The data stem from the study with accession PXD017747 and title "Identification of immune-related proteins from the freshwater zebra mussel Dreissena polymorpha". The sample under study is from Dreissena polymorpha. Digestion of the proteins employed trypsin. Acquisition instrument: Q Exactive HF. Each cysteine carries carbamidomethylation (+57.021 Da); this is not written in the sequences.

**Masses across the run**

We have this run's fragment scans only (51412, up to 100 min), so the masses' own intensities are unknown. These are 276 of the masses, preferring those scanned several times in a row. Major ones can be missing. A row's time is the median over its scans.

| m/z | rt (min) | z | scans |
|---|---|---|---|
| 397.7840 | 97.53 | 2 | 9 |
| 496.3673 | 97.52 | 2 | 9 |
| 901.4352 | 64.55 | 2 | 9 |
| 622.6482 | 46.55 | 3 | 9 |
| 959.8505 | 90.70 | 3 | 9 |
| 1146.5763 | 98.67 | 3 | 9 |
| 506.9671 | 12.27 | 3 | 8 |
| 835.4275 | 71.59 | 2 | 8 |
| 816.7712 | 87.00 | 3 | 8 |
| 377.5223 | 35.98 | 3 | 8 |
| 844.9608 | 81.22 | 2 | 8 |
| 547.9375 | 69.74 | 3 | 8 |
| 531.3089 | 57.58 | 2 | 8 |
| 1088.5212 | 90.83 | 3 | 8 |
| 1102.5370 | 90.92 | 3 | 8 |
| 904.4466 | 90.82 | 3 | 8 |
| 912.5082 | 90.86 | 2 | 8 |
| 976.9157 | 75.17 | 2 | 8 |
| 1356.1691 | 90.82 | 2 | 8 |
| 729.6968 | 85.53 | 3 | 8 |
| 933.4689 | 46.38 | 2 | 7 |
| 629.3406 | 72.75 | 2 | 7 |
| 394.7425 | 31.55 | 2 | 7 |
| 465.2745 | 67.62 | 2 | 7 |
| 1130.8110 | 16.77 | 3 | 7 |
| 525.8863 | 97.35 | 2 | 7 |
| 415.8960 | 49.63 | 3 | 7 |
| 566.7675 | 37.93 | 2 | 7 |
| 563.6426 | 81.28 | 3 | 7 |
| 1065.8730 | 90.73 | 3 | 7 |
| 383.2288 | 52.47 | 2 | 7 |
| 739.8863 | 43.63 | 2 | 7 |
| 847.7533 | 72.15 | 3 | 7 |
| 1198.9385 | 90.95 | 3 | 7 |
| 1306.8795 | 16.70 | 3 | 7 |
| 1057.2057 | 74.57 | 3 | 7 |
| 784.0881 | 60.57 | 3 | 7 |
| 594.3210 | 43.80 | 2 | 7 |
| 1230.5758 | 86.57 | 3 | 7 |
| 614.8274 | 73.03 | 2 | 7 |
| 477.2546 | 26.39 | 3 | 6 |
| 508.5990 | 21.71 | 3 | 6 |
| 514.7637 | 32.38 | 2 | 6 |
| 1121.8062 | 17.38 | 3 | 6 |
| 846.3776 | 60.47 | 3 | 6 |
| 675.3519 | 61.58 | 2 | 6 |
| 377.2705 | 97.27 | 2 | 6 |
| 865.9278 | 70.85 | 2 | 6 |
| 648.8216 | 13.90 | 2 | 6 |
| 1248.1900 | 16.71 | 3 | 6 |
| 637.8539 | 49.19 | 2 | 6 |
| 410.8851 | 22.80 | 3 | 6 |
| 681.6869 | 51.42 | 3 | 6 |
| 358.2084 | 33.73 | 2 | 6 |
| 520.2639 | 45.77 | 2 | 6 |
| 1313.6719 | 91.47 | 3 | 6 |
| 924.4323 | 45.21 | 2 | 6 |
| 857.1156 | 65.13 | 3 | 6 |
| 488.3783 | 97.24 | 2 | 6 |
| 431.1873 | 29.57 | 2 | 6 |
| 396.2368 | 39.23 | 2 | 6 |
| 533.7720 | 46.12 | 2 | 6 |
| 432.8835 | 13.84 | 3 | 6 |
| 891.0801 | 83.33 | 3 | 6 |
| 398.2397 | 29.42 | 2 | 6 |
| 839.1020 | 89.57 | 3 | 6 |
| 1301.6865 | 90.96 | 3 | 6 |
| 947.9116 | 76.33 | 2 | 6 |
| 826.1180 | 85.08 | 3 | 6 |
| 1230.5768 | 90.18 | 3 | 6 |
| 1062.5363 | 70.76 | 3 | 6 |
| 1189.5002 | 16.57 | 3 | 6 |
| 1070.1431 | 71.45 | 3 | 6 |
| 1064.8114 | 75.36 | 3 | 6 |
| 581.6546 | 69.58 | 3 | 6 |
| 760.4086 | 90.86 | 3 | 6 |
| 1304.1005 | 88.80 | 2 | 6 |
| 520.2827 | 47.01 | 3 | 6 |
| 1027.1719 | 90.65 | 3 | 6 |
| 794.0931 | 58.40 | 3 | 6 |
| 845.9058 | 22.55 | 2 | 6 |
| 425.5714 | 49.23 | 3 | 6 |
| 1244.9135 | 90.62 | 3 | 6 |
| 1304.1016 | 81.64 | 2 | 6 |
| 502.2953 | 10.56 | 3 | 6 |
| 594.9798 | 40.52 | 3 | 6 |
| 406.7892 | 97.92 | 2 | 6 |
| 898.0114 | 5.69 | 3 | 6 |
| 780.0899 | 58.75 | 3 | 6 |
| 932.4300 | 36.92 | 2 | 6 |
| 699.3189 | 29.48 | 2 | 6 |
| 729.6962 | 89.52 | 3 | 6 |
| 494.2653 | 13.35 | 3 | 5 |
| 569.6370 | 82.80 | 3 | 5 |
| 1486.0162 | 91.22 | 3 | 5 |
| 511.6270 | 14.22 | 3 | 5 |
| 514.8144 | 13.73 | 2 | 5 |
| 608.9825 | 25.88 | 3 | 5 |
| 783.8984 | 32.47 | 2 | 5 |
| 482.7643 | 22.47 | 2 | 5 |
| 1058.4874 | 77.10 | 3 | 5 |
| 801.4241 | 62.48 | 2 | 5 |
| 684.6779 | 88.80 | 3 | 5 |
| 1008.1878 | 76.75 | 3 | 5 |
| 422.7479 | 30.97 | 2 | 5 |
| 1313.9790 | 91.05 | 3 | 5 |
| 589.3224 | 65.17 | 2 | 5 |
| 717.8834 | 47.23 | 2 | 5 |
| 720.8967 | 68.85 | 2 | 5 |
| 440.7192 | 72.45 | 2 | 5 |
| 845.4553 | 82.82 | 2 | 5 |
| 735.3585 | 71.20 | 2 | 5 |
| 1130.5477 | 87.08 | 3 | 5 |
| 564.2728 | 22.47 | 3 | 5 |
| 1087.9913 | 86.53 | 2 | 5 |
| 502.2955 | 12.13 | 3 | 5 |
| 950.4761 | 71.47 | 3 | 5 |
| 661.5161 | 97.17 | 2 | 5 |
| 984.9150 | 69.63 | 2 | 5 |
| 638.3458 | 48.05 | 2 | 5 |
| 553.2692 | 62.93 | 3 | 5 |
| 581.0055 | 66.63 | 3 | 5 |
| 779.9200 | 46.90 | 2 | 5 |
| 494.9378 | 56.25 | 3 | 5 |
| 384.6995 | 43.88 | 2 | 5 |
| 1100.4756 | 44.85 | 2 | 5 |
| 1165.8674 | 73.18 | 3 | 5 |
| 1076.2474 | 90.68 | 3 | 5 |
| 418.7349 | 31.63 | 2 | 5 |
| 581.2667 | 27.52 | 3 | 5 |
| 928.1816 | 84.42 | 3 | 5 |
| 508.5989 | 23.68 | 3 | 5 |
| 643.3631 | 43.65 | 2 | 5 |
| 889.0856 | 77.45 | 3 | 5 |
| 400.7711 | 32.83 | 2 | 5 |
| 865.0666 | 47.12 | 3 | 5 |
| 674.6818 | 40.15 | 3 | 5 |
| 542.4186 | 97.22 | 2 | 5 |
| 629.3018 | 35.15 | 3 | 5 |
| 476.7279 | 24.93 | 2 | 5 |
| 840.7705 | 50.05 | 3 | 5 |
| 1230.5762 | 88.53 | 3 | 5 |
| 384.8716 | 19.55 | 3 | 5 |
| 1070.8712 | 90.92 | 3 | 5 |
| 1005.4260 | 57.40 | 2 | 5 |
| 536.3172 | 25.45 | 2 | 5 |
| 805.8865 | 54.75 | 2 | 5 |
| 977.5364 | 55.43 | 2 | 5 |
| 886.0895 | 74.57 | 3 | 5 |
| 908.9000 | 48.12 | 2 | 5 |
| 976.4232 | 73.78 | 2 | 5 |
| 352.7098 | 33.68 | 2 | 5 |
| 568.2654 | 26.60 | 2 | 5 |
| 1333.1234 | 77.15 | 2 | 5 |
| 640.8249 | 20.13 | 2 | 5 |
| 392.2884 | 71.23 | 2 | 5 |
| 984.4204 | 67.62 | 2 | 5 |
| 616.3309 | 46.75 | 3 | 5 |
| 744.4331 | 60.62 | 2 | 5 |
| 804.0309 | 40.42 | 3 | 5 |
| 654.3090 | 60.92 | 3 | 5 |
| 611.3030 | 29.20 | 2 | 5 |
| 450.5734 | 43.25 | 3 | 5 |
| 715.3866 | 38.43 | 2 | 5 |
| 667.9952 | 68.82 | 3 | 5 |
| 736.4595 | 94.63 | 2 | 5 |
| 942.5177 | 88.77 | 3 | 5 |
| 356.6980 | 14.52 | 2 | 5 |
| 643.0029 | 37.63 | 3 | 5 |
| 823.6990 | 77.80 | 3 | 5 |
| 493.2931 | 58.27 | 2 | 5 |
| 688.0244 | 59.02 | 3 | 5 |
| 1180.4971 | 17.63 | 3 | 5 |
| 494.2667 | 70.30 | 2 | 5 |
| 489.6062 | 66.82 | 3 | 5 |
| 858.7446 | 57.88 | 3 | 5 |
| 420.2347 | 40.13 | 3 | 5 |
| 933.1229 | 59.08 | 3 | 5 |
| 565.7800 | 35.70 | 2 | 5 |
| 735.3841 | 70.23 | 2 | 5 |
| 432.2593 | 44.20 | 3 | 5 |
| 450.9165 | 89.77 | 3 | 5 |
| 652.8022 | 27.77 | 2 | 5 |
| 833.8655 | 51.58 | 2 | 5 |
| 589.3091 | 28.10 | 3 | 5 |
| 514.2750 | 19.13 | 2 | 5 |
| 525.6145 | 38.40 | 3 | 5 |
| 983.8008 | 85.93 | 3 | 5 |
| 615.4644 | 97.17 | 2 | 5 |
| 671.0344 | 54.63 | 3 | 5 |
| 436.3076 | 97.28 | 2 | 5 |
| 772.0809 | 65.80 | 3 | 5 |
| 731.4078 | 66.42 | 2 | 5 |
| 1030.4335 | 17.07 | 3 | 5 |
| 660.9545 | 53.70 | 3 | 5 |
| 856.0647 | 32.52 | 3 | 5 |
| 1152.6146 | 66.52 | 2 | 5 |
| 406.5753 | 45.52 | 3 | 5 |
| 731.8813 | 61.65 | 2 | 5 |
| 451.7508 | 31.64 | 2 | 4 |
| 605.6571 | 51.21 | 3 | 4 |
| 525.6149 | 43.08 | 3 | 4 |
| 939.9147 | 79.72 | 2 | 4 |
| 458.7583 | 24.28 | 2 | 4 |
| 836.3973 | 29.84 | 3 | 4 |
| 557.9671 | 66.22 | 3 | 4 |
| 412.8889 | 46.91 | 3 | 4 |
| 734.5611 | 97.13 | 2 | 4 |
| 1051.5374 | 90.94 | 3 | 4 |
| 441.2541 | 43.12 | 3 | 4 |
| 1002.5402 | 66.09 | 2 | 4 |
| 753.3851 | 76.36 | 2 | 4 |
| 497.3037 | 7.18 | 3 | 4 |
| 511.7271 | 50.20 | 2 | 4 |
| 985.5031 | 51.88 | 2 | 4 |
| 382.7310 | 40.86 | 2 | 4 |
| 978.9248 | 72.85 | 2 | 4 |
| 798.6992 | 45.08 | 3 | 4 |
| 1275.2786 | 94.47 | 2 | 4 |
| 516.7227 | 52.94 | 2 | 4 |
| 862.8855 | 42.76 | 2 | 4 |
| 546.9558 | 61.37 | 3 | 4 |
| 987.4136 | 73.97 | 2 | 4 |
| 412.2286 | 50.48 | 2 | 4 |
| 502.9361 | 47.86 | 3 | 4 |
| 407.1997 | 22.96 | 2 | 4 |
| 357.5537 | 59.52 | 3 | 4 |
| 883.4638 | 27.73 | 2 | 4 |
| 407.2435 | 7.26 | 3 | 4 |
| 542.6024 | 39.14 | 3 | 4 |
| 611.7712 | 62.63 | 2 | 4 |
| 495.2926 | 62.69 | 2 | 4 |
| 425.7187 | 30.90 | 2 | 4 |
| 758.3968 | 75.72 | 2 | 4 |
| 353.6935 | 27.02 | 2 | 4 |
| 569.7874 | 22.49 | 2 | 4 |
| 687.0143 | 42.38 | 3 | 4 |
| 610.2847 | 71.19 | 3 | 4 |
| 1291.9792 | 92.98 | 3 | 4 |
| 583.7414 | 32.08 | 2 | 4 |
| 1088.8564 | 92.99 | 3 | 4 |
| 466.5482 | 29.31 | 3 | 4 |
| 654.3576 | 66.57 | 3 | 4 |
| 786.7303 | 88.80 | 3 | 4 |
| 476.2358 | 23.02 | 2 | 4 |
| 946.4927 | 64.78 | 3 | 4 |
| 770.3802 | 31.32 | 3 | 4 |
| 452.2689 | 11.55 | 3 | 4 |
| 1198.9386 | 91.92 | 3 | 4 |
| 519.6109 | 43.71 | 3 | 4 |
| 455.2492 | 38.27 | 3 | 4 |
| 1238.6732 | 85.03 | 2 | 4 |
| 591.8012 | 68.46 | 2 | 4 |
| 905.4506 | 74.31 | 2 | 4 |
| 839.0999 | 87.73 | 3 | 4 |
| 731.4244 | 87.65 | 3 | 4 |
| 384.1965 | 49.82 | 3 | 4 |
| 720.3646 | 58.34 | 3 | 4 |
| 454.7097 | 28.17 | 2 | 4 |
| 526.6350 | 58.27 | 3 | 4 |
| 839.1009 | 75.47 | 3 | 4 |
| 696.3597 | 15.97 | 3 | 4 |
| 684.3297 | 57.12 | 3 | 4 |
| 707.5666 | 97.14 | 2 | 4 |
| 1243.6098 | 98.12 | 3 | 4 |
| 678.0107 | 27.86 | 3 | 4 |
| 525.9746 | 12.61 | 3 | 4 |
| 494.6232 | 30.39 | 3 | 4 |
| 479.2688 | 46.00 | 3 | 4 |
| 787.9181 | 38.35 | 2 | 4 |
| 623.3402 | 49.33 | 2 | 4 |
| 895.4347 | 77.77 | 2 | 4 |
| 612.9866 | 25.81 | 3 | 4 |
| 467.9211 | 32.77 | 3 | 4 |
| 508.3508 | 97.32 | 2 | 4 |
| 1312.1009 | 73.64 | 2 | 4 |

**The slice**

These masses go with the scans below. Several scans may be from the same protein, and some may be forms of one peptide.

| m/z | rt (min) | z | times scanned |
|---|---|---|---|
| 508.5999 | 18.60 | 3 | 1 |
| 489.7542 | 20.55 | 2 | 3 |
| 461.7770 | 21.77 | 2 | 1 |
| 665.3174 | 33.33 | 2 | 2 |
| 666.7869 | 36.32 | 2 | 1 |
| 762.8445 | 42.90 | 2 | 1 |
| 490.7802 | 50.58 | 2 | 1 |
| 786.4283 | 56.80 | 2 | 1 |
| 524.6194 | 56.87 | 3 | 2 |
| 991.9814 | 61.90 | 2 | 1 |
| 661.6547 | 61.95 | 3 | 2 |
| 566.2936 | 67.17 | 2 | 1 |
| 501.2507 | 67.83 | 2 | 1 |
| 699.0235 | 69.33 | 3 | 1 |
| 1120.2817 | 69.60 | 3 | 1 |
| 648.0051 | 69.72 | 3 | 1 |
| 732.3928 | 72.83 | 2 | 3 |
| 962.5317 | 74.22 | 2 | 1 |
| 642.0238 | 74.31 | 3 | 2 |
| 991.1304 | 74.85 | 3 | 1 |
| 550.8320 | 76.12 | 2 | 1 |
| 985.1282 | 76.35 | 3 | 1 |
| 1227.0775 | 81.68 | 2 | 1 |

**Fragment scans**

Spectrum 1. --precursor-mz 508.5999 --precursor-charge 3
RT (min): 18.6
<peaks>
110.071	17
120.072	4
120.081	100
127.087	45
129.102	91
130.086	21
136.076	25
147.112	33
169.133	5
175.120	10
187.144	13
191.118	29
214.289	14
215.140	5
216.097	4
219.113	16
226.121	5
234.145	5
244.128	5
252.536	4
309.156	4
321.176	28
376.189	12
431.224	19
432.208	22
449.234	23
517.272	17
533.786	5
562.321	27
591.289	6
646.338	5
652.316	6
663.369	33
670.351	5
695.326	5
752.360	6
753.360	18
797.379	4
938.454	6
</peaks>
Ranking: unidentified

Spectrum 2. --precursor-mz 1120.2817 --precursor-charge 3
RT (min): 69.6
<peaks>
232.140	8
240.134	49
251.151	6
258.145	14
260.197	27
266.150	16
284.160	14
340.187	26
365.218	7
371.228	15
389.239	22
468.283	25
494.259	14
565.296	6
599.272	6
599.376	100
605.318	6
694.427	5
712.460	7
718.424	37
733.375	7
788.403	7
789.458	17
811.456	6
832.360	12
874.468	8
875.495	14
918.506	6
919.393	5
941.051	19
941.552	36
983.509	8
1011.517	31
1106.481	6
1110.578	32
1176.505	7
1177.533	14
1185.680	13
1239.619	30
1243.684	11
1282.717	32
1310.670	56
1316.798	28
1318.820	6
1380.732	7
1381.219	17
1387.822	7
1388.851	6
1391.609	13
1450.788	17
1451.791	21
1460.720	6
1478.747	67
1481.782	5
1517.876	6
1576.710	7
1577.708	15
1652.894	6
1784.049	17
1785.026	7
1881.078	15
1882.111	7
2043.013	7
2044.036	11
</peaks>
Ranking:
1. STLTSDGVLHVEAPAPPAVEAPKEHLIPIEKL, probability 90%
Fragment assignments: internal-APA = 240.134 | internal-LH = 251.151 | internal-KE = 258.145 | y2+ = 260.197 | internal-PAP = 266.150 | b3-H2O+ = 284.160 | internal-PIE = 340.187 | internal-PPAV = 365.218 | y3-H2O+ = 371.228 | y3+ = 389.239 | internal-PIEK = 468.283 | internal-PPAVE = 494.259 | internal-PPAVEA = 565.296 | y5+ = 599.376 | y12++ = 694.427 | y6+ = 712.460 | internal-PKEHLI = 718.424 | b16++ = 788.403 | y17++ = 941.051 | y17++ iso1 = 941.552 | a10+ = 983.509 | b10+ = 1011.517 | b11+ = 1110.578 | b12+ = 1239.619 | b13+ = 1310.670 | y11+ = 1316.798 | b27++ = 1380.732 | y12+ = 1387.822 | b15-H2O+ = 1460.720 | b15+ = 1478.747 | y16+ = 1784.049 | y17+ = 1881.078 | b21+ = 2043.013

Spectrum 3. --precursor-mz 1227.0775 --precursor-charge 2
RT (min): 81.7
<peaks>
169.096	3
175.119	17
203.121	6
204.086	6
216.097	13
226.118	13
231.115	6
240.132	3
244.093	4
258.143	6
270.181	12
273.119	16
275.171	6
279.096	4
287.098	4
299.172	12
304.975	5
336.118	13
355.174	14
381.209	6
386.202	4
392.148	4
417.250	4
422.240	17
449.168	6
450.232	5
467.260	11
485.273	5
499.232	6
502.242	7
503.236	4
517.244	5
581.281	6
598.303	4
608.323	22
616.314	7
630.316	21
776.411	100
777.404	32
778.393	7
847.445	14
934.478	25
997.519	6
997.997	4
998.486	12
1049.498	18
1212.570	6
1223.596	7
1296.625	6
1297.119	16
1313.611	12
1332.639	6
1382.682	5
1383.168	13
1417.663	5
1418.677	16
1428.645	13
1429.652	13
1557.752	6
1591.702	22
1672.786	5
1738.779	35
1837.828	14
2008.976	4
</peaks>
Ranking:
1. VMSQGLVFYDTYDSAPAWFQK, probability 99%
Fragment assignments: internal-AP = 169.096 | a2+ = 203.121 | internal-SQ = 216.097 | b2+ = 231.115 | internal-APA = 240.132 | y2-NH3+ = 258.143 | internal-GLV = 270.181 | internal-SQG = 273.119 | y2+ = 275.171 | internal-YD = 279.096 | internal-QGL = 299.172 | internal-PAW = 355.174 | internal-SQGL = 386.202 | internal-GLVF = 417.250 | y3+ = 422.240 | internal-PAWF = 502.242 | b5+ = 503.236 | b6-H2O+ = 598.303 | y4+ = 608.323 | b6+ = 616.314 | y6+ = 776.411 | y7+ = 847.445 | y8+ = 934.478 | y9+ = 1049.498 | y10+ = 1212.570 | b11-H2O+ = 1223.596 | y11+ = 1313.611 | y12+ = 1428.645 | y12+ iso1 = 1429.652 | y13+ = 1591.702 | y14+ = 1738.779 | y15+ = 1837.828

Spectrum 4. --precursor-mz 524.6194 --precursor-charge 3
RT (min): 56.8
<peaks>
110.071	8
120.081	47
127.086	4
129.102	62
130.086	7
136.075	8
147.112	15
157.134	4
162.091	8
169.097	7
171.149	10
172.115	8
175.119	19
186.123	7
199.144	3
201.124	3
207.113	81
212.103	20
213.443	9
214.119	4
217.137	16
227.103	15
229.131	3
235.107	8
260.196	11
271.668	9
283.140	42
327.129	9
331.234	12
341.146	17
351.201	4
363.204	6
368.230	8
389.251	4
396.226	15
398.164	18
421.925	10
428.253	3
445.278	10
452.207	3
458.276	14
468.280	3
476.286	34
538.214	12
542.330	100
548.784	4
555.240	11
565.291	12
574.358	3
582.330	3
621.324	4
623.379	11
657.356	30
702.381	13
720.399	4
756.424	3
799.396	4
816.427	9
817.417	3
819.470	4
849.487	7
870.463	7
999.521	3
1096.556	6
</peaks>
Ranking:
1. SFKLPENVDPNALK, probability 99%
Fragment assignments: F immonium = 120.081 | y1-H2O+ = 129.102 | y1-NH3+ = 130.086 | y1+ = 147.112 | internal-NV-CO = 186.123 | a2+ = 207.113 | internal-PN = 212.103 | internal-NV = 214.119 | internal-PE = 227.103 | b2+ = 235.107 | y2+ = 260.196 | y5++ = 271.668 | internal-PNA = 283.140 | internal-DPN = 327.129 | y3+ = 331.234 | internal-PEN = 341.146 | b3+ = 363.204 | internal-PNAL = 396.226 | internal-DPNA = 398.164 | y4-NH3+ = 428.253 | y4+ = 445.278 | b4-H2O+ = 458.276 | internal-KLPE = 468.280 | b4+ = 476.286 | y5+ = 542.330 | y10++ = 548.784 | internal-PENVD = 555.240 | y6+ = 657.356 | b6+ = 702.381 | y7+ = 756.424 | b7-NH3+ = 799.396 | b7+ = 816.427 | y8+ = 870.463 | y9+ = 999.521 | y10+ = 1096.556

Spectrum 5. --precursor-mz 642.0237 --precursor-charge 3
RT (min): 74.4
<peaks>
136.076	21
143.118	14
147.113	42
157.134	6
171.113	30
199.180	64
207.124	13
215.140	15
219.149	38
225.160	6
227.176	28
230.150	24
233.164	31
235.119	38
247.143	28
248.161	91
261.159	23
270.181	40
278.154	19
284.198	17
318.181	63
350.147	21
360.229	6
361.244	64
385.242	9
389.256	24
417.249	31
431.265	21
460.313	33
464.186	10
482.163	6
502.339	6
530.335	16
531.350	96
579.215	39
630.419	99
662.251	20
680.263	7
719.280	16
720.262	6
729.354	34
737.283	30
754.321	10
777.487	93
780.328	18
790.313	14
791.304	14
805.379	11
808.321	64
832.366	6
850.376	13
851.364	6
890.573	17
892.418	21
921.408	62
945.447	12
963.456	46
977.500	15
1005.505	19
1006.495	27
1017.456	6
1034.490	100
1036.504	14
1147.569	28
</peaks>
Ranking:
1. ILPHDNDTGALFVAVITK, probability 99%
Fragment assignments: internal-VA-CO = 143.118 | y1+ = 147.113 | internal-VA = 171.113 | a2+ = 199.180 | internal-PH-CO = 207.124 | internal-IT = 215.140 | internal-FV-CO = 219.149 | b2+ = 227.176 | y2-H2O+ = 230.150 | internal-LF-CO = 233.164 | internal-PH = 235.119 | internal-FV = 247.143 | y2+ = 248.161 | internal-LF = 261.159 | internal-VAV = 270.181 | internal-AVI = 284.198 | internal-FVA = 318.181 | internal-PHD = 350.147 | internal-LFV = 360.229 | y3+ = 361.244 | internal-AVIT = 385.242 | internal-FVAV = 417.249 | internal-ALFV = 431.265 | y4+ = 460.313 | internal-PHDN = 464.186 | internal-HDND = 482.163 | y5+ = 531.350 | internal-PHDND = 579.215 | y6+ = 630.419 | internal-PHDNDT = 680.263 | y7+ = 777.487 | b7+ = 805.379 | y8+ = 890.573 | b9-H2O+ = 945.447 | b9+ = 963.456 | a10+ = 1006.495 | b10-NH3+ = 1017.456 | b10+ = 1034.490 | b11+ = 1147.569

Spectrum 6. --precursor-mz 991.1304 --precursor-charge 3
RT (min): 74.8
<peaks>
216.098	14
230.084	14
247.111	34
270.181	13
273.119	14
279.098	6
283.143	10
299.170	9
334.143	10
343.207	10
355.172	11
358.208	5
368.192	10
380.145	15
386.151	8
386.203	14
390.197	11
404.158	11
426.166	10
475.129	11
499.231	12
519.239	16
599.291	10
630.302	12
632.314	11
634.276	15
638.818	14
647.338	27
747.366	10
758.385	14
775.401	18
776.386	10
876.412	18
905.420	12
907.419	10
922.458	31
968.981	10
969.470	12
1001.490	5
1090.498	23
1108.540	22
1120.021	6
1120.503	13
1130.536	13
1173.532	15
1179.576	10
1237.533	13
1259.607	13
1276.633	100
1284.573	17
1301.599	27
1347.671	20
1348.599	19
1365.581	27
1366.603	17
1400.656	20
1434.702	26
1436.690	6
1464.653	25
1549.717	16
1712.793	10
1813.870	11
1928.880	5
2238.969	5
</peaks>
Ranking:
1. VM(ox)SQGLVFYDTYDSAPAWFQKENEK isolated at M+2, probability 99%
Fragment assignments: internal-SQ = 216.098 | b2+ = 247.111 | internal-GLV = 270.181 | internal-SQG = 273.119 | internal-YD = 279.098 | internal-QGL = 299.170 | b3+ = 334.143 | internal-QKE-H2O = 368.192 | internal-YDT = 380.145 | internal-QKE = 386.203 | y3+ = 390.197 | internal-FYD = 426.166 | y4+ = 519.239 | y5-NH3+ = 630.302 | b6+ = 632.314 | y10++ = 638.818 | y5+ = 647.338 | y6+ = 775.401 | y7-NH3+ = 905.420 | y15++ = 907.419 | y7+ = 922.458 | y8+ = 1108.540 | y18++ = 1120.021 | y9+ = 1179.576 | y10-NH3+ = 1259.607 | y10+ = 1276.633 | y11+ = 1347.671 | y12+ = 1434.702 | y13+ = 1549.717 | y14+ = 1712.793 | y15+ = 1813.870 | y16+ = 1928.880 | y18+ = 2238.969

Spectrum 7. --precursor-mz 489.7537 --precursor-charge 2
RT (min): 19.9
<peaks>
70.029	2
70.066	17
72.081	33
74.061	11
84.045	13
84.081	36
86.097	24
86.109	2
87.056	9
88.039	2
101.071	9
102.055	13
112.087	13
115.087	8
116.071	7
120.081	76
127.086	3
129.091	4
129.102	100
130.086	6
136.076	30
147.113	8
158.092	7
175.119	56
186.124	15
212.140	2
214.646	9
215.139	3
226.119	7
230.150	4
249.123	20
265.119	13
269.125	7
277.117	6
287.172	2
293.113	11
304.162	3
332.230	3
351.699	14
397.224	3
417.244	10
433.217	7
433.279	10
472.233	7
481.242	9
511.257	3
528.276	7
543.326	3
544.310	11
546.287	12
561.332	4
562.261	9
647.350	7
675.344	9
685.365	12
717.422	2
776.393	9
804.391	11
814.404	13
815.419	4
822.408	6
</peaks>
Ranking:
1. FERELER, probability 95%
Fragment assignments: E-H2O immonium = 84.045 | L/I immonium = 86.097 | E immonium = 102.055 | R-NH3 immonium = 112.087 | F immonium = 120.081 | y1-NH3+ = 158.092 | y1+ = 175.119 | a2+ = 249.123 | b2+ = 277.117 | y2+ = 304.162 | y5++ = 351.699 | y3+ = 417.244 | b3+ = 433.217 | prec-NH3++ = 481.242 | y4-H2O+ = 528.276 | y4+ = 546.287 | b4+ = 562.261 | a5+ = 647.350 | b5+ = 675.344 | y5-NH3+ = 685.365 | a6+ = 776.393 | b6+ = 804.391 | y6-NH3+ = 814.404
Likely interfering peptide: TKYELNGVQTGKK (3+), giving y1+ = 147.113 | b2+ = 230.150 | y3+ = 332.230 | y4+ = 433.279 | y5+ = 561.332 | y7+ = 717.422

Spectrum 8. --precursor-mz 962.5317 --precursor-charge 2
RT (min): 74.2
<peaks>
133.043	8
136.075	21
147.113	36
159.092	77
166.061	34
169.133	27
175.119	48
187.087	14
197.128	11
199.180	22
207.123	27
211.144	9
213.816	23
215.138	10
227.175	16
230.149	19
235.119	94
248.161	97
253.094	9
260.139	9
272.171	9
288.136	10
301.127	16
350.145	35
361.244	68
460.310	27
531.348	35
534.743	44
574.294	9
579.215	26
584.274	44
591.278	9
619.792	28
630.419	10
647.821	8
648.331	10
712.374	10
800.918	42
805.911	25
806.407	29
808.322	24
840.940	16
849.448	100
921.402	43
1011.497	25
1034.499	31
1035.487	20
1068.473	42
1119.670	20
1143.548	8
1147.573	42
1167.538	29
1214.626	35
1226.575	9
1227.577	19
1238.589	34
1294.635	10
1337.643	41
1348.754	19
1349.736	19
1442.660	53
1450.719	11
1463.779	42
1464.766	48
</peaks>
Same neutral mass as scan 5, in a different charge state and at about the same time. The peaks in common include scan 5's b10+, b11+, y1+, y2+, y3+, y4+, y5+ and y6+.
Ranking:
1. ILPHDNDTGALFVAVITK, probability 99%
Fragment assignments: y1+ = 147.113 | a2+ = 199.180 | b2+ = 227.175 | y2-H2O+ = 230.149 | y2+ = 248.161 | internal-PHD = 350.145 | y3+ = 361.244 | y4+ = 460.310 | y5+ = 531.348 | b11++ = 574.294 | internal-PHDND = 579.215 | y6+ = 630.419 | b12++ = 647.821 | y15++ = 800.918 | y16-NH3++ = 840.940 | y16++ = 849.448 | b10+ = 1034.499 | y11+ = 1119.670 | b11+ = 1147.573 | b12+ = 1294.635 | y13+ = 1348.754 | y14+ = 1463.779 | b14+ = 1464.766

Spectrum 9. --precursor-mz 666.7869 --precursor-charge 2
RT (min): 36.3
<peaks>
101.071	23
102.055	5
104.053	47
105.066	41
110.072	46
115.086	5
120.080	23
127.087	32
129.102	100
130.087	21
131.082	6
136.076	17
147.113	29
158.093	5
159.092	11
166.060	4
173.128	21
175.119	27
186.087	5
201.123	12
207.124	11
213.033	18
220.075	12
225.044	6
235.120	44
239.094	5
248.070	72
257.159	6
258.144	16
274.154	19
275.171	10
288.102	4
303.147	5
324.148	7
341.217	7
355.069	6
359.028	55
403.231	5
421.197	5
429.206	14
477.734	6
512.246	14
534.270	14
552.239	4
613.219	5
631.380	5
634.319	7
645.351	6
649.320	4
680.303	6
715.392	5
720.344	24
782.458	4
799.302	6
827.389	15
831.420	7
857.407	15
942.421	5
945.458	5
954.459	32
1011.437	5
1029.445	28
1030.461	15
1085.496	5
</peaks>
Ranking:
1. SCMPHWMQQK, probability 99%
Fragment assignments: Q immonium = 101.071 | M immonium = 104.053 | H immonium = 110.072 | y1-H2O+ = 129.102 | y1-NH3+ = 130.087 | y1+ = 147.113 | W immonium = 159.092 | a2+ = 220.075 | b2+ = 248.070 | y2-H2O+ = 257.159 | y2-NH3+ = 258.144 | y2+ = 275.171 | y3+ = 403.231 | internal-PHW = 421.197 | y6++ = 429.206 | y7++ = 477.734 | y4+ = 534.270 | internal-MPHW = 552.239 | b5+ = 613.219 | y5+ = 720.344 | b6+ = 799.302 | y6+ = 857.407 | y7+ = 954.459 | y8+ = 1085.496

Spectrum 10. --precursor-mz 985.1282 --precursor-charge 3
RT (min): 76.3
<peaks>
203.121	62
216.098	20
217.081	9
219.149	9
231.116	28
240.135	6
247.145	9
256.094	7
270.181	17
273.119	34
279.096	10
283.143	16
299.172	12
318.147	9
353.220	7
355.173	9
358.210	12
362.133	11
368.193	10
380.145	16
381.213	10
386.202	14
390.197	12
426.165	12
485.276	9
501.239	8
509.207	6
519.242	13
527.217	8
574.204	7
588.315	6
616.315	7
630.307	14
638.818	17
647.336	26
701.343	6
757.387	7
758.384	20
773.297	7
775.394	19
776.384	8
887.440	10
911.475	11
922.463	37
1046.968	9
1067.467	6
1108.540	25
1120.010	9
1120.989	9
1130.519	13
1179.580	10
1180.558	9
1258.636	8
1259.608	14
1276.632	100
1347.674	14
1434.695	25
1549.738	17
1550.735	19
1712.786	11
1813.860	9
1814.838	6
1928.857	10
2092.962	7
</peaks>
Compared with scan 3, the neutral mass is about 500.22 Da heavier. Shared peaks include scan 3's b2+ and b6+. Moved by the same mass: scan 3's y2+ to 775.394 (y6+ here), y3+ to 922.463 (y7+ here), y4+ to 1108.540 (y8+ here), y6+ to 1276.632 (y10+ here), y7+ to 1347.674 (y11+ here).
Ranking:
1. VMSQGLVFYDTYDSAPAWFQKENEK, probability 99%
Fragment assignments: a2+ = 203.121 | internal-SQ = 216.098 | internal-DT = 217.081 | internal-VF-CO = 219.149 | b2+ = 231.116 | internal-APA = 240.135 | internal-VF = 247.145 | internal-GLV = 270.181 | internal-SQG = 273.119 | internal-YD = 279.096 | internal-QGL = 299.172 | b3+ = 318.147 | internal-YDT-H2O = 362.133 | internal-QKE-H2O = 368.193 | internal-YDT = 380.145 | internal-QKE = 386.202 | y3+ = 390.197 | internal-FYD = 426.165 | y4+ = 519.242 | internal-FYDT = 527.217 | a6+ = 588.315 | b6+ = 616.315 | y5-NH3+ = 630.307 | y10++ = 638.818 | y5+ = 647.336 | y6-H2O+ = 757.387 | y6+ = 775.394 | y7+ = 922.463 | y8+ = 1108.540 | y18++ = 1120.010 | y9+ = 1179.580 | y10-H2O+ = 1258.636 | y10-NH3+ = 1259.608 | y10+ = 1276.632 | y11+ = 1347.674 | y12+ = 1434.695 | y13+ = 1549.738 | y13+ iso1 = 1550.735 | y14+ = 1712.786 | y15+ = 1813.860 | y16+ = 1928.857

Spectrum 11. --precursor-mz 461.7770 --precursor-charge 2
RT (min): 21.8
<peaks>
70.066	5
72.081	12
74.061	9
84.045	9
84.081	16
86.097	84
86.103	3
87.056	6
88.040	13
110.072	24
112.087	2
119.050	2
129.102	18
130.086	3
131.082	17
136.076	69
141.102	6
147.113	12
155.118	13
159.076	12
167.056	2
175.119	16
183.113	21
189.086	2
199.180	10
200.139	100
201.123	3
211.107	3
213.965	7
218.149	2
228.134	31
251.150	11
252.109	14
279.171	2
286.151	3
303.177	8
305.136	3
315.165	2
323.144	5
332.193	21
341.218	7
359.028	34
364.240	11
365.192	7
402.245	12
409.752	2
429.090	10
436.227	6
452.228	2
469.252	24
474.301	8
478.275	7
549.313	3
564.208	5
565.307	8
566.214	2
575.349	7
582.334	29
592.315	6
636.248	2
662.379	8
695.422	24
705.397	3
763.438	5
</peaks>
Ranking:
1. NLILHNAK, probability 95%
Fragment assignments: K-NH3 immonium = 84.081 | L/I immonium = 86.097 | a1+ = 87.056 | H immonium = 110.072 | y1-H2O+ = 129.102 | y1-NH3+ = 130.086 | y1+ = 147.113 | a2+ = 200.139 | y2-NH3+ = 201.123 | b2-NH3+ = 211.107 | y2+ = 218.149 | b2+ = 228.134 | internal-LH = 251.150 | internal-HN = 252.109 | y3-NH3+ = 315.165 | internal-HNA = 323.144 | y3+ = 332.193 | b3+ = 341.218 | internal-LHN = 365.192 | internal-LHNA = 436.227 | y4-NH3+ = 452.228 | y4+ = 469.252 | internal-ILHN = 478.275 | y5-NH3+ = 565.307 | y5+ = 582.334 | y6+ = 695.422 | b6+ = 705.397

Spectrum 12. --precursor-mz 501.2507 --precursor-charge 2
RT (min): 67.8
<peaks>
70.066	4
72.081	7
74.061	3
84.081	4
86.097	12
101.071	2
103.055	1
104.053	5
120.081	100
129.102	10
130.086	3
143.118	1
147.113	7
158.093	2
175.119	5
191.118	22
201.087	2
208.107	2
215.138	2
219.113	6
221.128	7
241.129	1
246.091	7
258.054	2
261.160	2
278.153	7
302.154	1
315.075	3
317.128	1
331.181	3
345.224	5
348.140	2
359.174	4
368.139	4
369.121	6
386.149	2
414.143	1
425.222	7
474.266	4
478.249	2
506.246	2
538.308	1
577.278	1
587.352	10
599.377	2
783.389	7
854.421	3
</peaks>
Ranking:
1. FAGGMLFMK, probability 99%
Fragment assignments: K-NH3 immonium = 84.081 | L/I immonium = 86.097 | M immonium = 104.053 | F immonium = 120.081 | y1-H2O+ = 129.102 | y1-NH3+ = 130.086 | y1+ = 147.113 | a2+ = 191.118 | b2+ = 219.113 | internal-GGM = 246.091 | internal-LF = 261.160 | y2+ = 278.153 | internal-GML = 302.154 | internal-AGGM = 317.128 | internal-GGML = 359.174 | y3+ = 425.222 | y4+ = 538.308 | b6+ = 577.278 | y7+ = 783.389 | y8+ = 854.421

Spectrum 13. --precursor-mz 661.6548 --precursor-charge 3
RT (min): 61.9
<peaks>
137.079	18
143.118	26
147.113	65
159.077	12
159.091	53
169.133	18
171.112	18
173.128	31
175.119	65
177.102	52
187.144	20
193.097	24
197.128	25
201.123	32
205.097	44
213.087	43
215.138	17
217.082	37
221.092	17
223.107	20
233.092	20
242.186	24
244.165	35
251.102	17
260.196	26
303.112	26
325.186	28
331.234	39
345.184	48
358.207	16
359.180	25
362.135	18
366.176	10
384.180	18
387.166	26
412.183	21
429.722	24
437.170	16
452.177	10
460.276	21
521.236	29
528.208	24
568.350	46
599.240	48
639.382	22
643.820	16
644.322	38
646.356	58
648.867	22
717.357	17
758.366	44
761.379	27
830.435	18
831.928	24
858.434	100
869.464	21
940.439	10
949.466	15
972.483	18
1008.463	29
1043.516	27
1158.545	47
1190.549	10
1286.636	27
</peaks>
Ranking:
1. FGYSEIKDANPDWEAIK, probability 99%
Fragment assignments: y1+ = 147.113 | W immonium = 159.091 | a2+ = 177.102 | b2+ = 205.097 | y2-H2O+ = 242.186 | y2+ = 260.196 | y3+ = 331.234 | internal-WEA = 387.166 | y7++ = 429.722 | y4+ = 460.276 | internal-PDWE = 528.208 | y11++ = 643.820 | y5+ = 646.356 | y6+ = 761.379 | y7+ = 858.434 | b8+ = 940.439 | y8+ = 972.483 | y9+ = 1043.516 | y10+ = 1158.545 | y11+ = 1286.636

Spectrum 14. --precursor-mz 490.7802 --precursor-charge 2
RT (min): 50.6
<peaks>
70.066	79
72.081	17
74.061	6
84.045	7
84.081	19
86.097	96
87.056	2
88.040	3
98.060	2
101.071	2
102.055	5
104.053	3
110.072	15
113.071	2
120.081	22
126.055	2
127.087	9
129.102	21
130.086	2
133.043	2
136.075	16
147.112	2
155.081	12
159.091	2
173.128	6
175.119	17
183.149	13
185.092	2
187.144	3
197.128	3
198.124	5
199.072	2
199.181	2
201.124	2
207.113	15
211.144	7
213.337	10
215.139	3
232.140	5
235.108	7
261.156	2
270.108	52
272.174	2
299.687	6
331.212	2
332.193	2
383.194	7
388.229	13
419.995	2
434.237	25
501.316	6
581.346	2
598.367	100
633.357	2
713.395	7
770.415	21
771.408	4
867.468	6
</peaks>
Ranking:
1. LPGDPLGVGR, probability 99%
Fragment assignments: P immonium = 70.066 | V immonium = 72.081 | L/I immonium = 86.097 | D immonium = 88.040 | internal-PG-CO = 127.087 | internal-PG = 155.081 | y1+ = 175.119 | a2+ = 183.149 | b2+ = 211.144 | y2+ = 232.140 | internal-PGD = 270.108 | y6++ = 299.687 | y3+ = 331.212 | b4+ = 383.194 | y4+ = 388.229 | y9++ = 434.237 | y5+ = 501.316 | y6-NH3+ = 581.346 | y6+ = 598.367 | y7+ = 713.395 | y8+ = 770.415 | y9+ = 867.468

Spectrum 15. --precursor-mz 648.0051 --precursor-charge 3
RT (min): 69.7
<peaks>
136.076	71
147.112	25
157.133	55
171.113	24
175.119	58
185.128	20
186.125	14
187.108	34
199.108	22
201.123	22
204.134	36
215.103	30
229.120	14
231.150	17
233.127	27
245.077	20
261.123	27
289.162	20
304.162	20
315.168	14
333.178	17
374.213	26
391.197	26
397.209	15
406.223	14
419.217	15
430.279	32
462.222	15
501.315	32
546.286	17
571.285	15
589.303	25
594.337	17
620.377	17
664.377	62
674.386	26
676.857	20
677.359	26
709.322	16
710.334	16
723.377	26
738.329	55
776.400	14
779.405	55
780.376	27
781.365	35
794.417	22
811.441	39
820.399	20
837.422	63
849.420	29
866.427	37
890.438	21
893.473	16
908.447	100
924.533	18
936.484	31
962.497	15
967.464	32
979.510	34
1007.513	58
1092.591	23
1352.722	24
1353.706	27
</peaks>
Ranking:
1. KFDPTPYLLKFEEEGK isolated at M+1, probability 99%
Fragment assignments: Y immonium = 136.076 | y1+ = 147.112 | y2-H2O+ = 186.125 | y2-NH3+ = 187.108 | y2+ = 204.134 | y3-H2O+ = 315.168 | y3+ = 333.178 | b3+ = 391.197 | y4+ = 462.222 | b5-H2O+ = 571.285 | b5+ = 589.303 | y11++ = 676.857 | y11++ iso1 = 677.359 | y6+ = 738.329 | b7+ = 849.420 | y7+ = 866.427 | b8+ = 962.497 | y8+ = 979.510 | y9+ = 1092.591 | y11+ = 1352.722

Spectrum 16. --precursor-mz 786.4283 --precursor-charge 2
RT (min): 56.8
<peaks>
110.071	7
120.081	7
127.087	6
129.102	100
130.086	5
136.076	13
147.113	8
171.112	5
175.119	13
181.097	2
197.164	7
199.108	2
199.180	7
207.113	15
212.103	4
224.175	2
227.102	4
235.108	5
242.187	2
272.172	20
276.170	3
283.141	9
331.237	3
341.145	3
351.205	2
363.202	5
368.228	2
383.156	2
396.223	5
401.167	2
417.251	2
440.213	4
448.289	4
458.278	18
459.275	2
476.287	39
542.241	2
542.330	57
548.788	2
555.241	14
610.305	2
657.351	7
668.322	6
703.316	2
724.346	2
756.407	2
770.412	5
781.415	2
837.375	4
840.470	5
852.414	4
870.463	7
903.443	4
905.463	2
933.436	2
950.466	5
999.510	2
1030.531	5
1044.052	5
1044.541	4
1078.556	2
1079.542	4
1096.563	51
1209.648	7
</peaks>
The same neutral mass as scan 4, at another charge and at about the same time. Recurring here: scan 4's y1+, y3+, y5+, y6+, y8+, y9+, y10+ and y10++.
Ranking:
1. SFKLPENVDPNALK, probability 99%
Fragment assignments: F immonium = 120.081 | y1-H2O+ = 129.102 | y1-NH3+ = 130.086 | y1+ = 147.113 | internal-PE-CO = 199.108 | a2+ = 207.113 | internal-PN = 212.103 | internal-PE = 227.102 | b2+ = 235.108 | y2-H2O+ = 242.187 | internal-FK = 276.170 | internal-PNA = 283.141 | y3+ = 331.237 | internal-PEN = 341.145 | b3+ = 363.202 | internal-PNAL = 396.223 | internal-PENV = 440.213 | a4+ = 448.289 | b4-H2O+ = 458.278 | b4+ = 476.287 | y5+ = 542.330 | y10++ = 548.788 | internal-PENVD = 555.241 | y6+ = 657.351 | y8+ = 870.463 | y9+ = 999.510 | y10-H2O+ = 1078.556 | y10-NH3+ = 1079.542 | y10+ = 1096.563 | y11+ = 1209.648

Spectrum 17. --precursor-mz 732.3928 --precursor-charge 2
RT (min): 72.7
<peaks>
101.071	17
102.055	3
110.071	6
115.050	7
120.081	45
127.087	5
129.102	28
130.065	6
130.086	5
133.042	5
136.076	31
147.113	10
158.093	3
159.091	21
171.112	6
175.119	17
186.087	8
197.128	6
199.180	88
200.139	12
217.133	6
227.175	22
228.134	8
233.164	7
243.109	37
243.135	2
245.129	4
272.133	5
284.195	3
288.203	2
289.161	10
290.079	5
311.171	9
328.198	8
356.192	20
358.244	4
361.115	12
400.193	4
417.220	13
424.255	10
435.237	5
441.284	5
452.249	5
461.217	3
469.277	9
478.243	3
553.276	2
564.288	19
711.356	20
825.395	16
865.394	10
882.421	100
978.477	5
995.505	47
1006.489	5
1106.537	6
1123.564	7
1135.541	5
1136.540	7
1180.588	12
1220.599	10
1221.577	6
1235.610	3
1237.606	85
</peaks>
Ranking:
1. LIGGQIGNFFQNR, probability 99%
Fragment assignments: Q immonium = 101.071 | internal-GG = 115.050 | F immonium = 120.081 | y1-NH3+ = 158.093 | internal-IG = 171.112 | y1+ = 175.119 | internal-GQ = 186.087 | a2+ = 199.180 | b2+ = 227.175 | internal-IGG = 228.134 | internal-QN = 243.109 | y2-NH3+ = 272.133 | b3+ = 284.195 | y2+ = 289.161 | internal-IGGQ = 356.192 | y3-NH3+ = 400.193 | y3+ = 417.220 | a5+ = 441.284 | b5-NH3+ = 452.249 | b5+ = 469.277 | y4+ = 564.288 | y5+ = 711.356 | y6+ = 825.395 | y7-NH3+ = 865.394 | y7+ = 882.421 | y8-NH3+ = 978.477 | y8+ = 995.505 | y9-NH3+ = 1106.537 | y9+ = 1123.564 | y10+ = 1180.588 | y11+ = 1237.606

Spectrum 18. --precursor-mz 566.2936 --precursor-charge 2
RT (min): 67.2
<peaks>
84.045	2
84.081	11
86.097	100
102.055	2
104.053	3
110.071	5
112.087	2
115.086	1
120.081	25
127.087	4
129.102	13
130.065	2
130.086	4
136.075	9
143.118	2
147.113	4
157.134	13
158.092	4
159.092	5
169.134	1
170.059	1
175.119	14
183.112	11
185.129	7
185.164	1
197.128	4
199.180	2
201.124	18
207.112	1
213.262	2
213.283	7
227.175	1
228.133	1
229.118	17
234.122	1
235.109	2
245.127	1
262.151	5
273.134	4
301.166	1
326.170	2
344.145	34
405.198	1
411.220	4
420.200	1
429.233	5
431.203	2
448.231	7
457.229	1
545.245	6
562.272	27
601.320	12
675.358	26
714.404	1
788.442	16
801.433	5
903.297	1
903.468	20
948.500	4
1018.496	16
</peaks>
Ranking:
1. LDDLINWSR, probability 99%
Fragment assignments: L/I immonium = 86.097 | R-NH3 immonium = 112.087 | y1-NH3+ = 158.092 | W immonium = 159.092 | y1+ = 175.119 | internal-LI-CO = 199.180 | a2+ = 201.124 | internal-LI = 227.175 | internal-IN = 228.133 | b2+ = 229.118 | y2-NH3+ = 245.127 | y2+ = 262.151 | b3+ = 344.145 | a4+ = 429.233 | y3-NH3+ = 431.203 | y3+ = 448.231 | b4+ = 457.229 | y4-NH3+ = 545.245 | y4+ = 562.272 | y5+ = 675.358 | y6+ = 788.442 | y7+ = 903.468 | y8+ = 1018.496

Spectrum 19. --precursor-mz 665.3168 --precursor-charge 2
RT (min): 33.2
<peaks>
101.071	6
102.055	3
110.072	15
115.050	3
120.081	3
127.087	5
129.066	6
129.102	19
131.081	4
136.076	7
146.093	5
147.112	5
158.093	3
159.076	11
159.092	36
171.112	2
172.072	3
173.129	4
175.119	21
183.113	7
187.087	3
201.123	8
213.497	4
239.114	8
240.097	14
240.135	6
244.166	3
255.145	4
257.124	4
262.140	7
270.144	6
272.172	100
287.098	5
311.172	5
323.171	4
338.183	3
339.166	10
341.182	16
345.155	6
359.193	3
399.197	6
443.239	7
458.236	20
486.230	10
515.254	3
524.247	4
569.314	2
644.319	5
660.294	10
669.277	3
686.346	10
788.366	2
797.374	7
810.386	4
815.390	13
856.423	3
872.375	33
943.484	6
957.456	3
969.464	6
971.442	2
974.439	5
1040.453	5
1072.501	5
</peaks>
Ranking:
1. QQVADCIGADPR, probability 99%
Fragment assignments: a1+ = 101.071 | y1-NH3+ = 158.093 | y1+ = 175.119 | b2-H2O+ = 239.114 | b2-NH3+ = 240.097 | y2-NH3+ = 255.145 | b2+ = 257.124 | y2+ = 272.172 | b3-H2O+ = 338.183 | b3-NH3+ = 339.166 | y4+ = 458.236 | y5+ = 515.254 | b5-H2O+ = 524.247 | y7+ = 788.366 | y9+ = 974.439 | b10-H2O+ = 1040.453

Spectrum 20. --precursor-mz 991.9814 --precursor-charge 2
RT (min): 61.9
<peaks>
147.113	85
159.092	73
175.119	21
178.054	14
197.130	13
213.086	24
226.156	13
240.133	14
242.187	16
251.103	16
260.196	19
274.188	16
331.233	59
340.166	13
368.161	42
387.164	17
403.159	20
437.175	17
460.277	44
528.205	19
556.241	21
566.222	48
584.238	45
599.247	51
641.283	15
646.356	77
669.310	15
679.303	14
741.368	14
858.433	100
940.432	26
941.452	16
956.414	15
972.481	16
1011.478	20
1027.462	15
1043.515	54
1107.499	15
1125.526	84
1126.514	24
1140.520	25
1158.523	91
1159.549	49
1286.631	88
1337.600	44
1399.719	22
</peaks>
Same neutral mass as scan 13, in a different charge state and at about the same time. Shared peaks include scan 13's y2+, y3+, y4+, y5+, y7+, y8+, y9+ and y11+.
Ranking:
1. FGYSEIKDANPDWEAIK, probability 99%
Fragment assignments: y1+ = 147.113 | W immonium = 159.092 | internal-PD = 213.086 | y2-H2O+ = 242.187 | internal-YS = 251.103 | y2+ = 260.196 | y3+ = 331.233 | a3+ = 340.166 | b3+ = 368.161 | internal-WEA = 387.164 | b4-H2O+ = 437.175 | y4+ = 460.277 | internal-PDWE = 528.205 | a5+ = 556.241 | b5-H2O+ = 566.222 | b5+ = 584.238 | internal-PDWEA = 599.247 | y5+ = 646.356 | b12++ = 669.310 | b6-H2O+ = 679.303 | y7+ = 858.433 | b8+ = 940.432 | y8+ = 972.481 | b9+ = 1011.478 | y9+ = 1043.515 | b10-H2O+ = 1107.499 | b10+ = 1125.526 | y10-H2O+ = 1140.520 | y11+ = 1286.631 | b12+ = 1337.600 | y12+ = 1399.719

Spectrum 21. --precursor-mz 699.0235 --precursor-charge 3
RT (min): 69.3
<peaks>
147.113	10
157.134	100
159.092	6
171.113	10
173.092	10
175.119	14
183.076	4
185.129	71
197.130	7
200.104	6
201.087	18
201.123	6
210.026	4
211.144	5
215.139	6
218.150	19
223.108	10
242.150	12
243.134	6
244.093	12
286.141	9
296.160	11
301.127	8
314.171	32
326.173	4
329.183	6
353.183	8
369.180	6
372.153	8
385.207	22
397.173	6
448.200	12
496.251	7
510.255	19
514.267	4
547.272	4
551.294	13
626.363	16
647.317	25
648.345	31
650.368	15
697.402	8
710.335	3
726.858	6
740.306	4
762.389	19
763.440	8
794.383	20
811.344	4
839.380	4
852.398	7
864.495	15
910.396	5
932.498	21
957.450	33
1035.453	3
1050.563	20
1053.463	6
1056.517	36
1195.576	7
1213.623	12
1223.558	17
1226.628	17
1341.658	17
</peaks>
Ranking:
1. ALEALGAQDGIVYFHYEAK, probability 99%
Fragment assignments: y1+ = 147.113 | a2+ = 157.134 | internal-LG = 171.113 | internal-EA-CO = 173.092 | internal-EA-H2O = 183.076 | b2+ = 185.129 | internal-AQ = 200.104 | internal-EA = 201.087 | y2-NH3+ = 201.123 | internal-LE-CO = 215.139 | y2+ = 218.150 | internal-ALG = 242.150 | internal-LE = 243.134 | internal-QD = 244.093 | internal-DGI = 286.141 | b3-H2O+ = 296.160 | internal-HY = 301.127 | b3+ = 314.171 | y3-H2O+ = 329.183 | internal-GAQD = 372.153 | b4+ = 385.207 | internal-YFH = 448.200 | y4+ = 510.255 | y5+ = 647.317 | y6+ = 794.383 | y7+ = 957.450 | y8+ = 1056.517 | y10+ = 1226.628 | y11+ = 1341.658

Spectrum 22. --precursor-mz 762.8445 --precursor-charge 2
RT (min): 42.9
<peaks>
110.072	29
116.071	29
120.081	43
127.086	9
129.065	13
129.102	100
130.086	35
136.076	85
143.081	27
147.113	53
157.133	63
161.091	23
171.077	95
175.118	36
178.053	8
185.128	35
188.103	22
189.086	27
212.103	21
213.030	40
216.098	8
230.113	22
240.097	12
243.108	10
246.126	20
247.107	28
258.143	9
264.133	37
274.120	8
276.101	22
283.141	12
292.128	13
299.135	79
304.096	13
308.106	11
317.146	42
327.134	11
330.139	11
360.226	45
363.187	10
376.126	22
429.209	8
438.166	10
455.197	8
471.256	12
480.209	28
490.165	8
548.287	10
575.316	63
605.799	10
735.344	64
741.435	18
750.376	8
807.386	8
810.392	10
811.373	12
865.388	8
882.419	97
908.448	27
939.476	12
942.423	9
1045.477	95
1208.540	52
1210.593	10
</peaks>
Ranking:
1. STQYYFCSQNVK, probability 99%
Fragment assignments: F immonium = 120.081 | y1-H2O+ = 129.102 | y1-NH3+ = 130.086 | Y immonium = 136.076 | y1+ = 147.113 | a2+ = 161.091 | b2-H2O+ = 171.077 | internal-SQ-CO = 188.103 | b2+ = 189.086 | internal-TQ-H2O = 212.103 | internal-SQ = 216.098 | internal-TQ = 230.113 | internal-QN = 243.108 | internal-QY-CO = 264.133 | internal-QY = 292.128 | b3-H2O+ = 299.135 | internal-FC = 308.106 | b3+ = 317.146 | internal-YY = 327.134 | internal-SQN = 330.139 | y3+ = 360.226 | internal-CSQ = 376.126 | internal-SQNV = 429.209 | y4-NH3+ = 471.256 | b4+ = 480.209 | y5+ = 575.316 | y6+ = 735.344 | y7-NH3+ = 865.388 | y7+ = 882.419 | y8+ = 1045.477 | y9+ = 1208.540

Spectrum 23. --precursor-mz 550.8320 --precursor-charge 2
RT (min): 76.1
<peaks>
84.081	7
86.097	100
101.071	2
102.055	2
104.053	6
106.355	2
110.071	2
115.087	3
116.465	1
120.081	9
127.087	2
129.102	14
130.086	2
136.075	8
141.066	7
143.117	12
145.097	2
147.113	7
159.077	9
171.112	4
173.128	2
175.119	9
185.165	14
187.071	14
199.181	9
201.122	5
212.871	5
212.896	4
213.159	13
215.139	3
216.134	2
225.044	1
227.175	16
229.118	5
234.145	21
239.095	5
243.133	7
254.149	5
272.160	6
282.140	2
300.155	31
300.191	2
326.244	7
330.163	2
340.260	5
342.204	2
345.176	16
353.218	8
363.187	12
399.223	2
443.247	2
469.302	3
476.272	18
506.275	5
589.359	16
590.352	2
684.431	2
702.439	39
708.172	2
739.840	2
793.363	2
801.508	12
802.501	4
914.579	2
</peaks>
Ranking:
1. ADLVLLLESK, probability 99%
Fragment assignments: K-NH3 immonium = 84.081 | L/I immonium = 86.097 | E immonium = 102.055 | y1-H2O+ = 129.102 | y1-NH3+ = 130.086 | y1+ = 147.113 | a2+ = 159.077 | internal-LV-CO = 185.165 | b2+ = 187.071 | internal-LL-CO = 199.181 | internal-DL-CO = 201.122 | internal-LV = 213.159 | internal-LE-CO = 215.139 | y2-H2O+ = 216.134 | internal-LL = 227.175 | internal-DL = 229.118 | y2+ = 234.145 | internal-LE = 243.133 | a3+ = 272.160 | b3+ = 300.155 | internal-LVL = 326.244 | internal-LES = 330.163 | internal-LLL = 340.260 | y3-H2O+ = 345.176 | y3+ = 363.187 | b4+ = 399.223 | internal-LLES = 443.247 | internal-LLLE = 469.302 | y4+ = 476.272 | y5+ = 589.359 | y6-H2O+ = 684.431 | y6+ = 702.439 | y7+ = 801.508

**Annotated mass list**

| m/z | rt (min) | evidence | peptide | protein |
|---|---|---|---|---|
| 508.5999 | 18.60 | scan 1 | not assigned | - |
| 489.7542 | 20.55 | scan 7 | FERELER | SHSP domain-containing protein (A0A9D4KV85) |
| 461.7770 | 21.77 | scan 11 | NLILHNAK | SAM-dependent MTase RsmB/NOP-type domain-containing protein (A0A9D4IC68) |
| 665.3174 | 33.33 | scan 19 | QQVADCIGADPR | cysteine desulfurase (A0A9D3Z366) |
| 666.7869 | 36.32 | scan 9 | SCMPHWMQQK | SAM-dependent MTase RsmB/NOP-type domain-containing protein (A0A9D4IC68) |
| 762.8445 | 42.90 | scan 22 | STQYYFCSQNVK | SAM-dependent MTase RsmB/NOP-type domain-containing protein (A0A9D4IC68) |
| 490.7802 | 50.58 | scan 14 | LPGDPLGVGR | Cytochrome P450 (A0A9D4BLG3) |
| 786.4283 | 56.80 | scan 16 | SFKLPENVDPNALK | SHSP domain-containing protein (A0A9D4KV85) |
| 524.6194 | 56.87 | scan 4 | SFKLPENVDPNALK | SHSP domain-containing protein (A0A9D4KV85) |
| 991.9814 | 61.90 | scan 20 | FGYSEIKDANPDWEAIK | SAM-dependent MTase RsmB/NOP-type domain-containing protein (A0A9D4IC68) |
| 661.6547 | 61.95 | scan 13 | FGYSEIKDANPDWEAIK | SAM-dependent MTase RsmB/NOP-type domain-containing protein (A0A9D4IC68) |
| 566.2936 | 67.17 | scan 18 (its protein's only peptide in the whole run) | LDDLINWSR | NADH:ubiquinone oxidoreductase-like 20kDa subunit domain-containing protein (A0A9D4QJC8) (rests on one peptide) |
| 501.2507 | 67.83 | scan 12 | FAGGMLFMK | SAM-dependent MTase RsmB/NOP-type domain-containing protein (A0A9D4IC68) |
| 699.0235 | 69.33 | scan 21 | ALEALGAQDGIVYFHYEAK | SAM-dependent MTase RsmB/NOP-type domain-containing protein (A0A9D4IC68) |
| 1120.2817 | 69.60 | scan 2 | STLTSDGVLHVEAPAPPAVEAPKEHLIPIEKL | SHSP domain-containing protein (A0A9D4KV85) |
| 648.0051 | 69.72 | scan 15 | KFDPTPYLLKFEEEGK isolated at M+1 | SAM-dependent MTase RsmB/NOP-type domain-containing protein (A0A9D4IC68) |
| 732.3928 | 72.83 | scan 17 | LIGGQIGNFFQNR | Uncharacterized protein (A0A9D4HX05) |
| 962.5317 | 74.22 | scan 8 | ILPHDNDTGALFVAVITK | SAM-dependent MTase RsmB/NOP-type domain-containing protein (A0A9D4IC68) |
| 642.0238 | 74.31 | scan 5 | ILPHDNDTGALFVAVITK | SAM-dependent MTase RsmB/NOP-type domain-containing protein (A0A9D4IC68) |
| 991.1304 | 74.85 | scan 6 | VM(ox)SQGLVFYDTYDSAPAWFQKENEK isolated at M+2 | SAM-dependent MTase RsmB/NOP-type domain-containing protein (A0A9D4IC68) |
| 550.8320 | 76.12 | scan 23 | ADLVLLLESK | SAM-dependent MTase RsmB/NOP-type domain-containing protein (A0A9D4IC68) |
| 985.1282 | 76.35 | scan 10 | VMSQGLVFYDTYDSAPAWFQKENEK | SAM-dependent MTase RsmB/NOP-type domain-containing protein (A0A9D4IC68) |
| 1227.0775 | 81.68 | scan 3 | VMSQGLVFYDTYDSAPAWFQK | SAM-dependent MTase RsmB/NOP-type domain-containing protein (A0A9D4IC68) |

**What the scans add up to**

- Scans 2, 4, 7 and 16: 3 peptides of SHSP domain-containing protein (DPMN_089062, A0A9D4KV85). These scans cover residues 46-52 and 128-173 of its 173 residues.
- Scans 3, 5, 6, 8, 9, 10, 11, 12, 13, 15, 20, 21, 22 and 23: 11 peptides of SAM-dependent MTase RsmB/NOP-type domain-containing protein (DPMN_169396, A0A9D4IC68). These scans cover residues 358-382, 401-418, 504-513, 519-535, 542-577, 585-593, 624-633 and 647-665 of its 721 residues.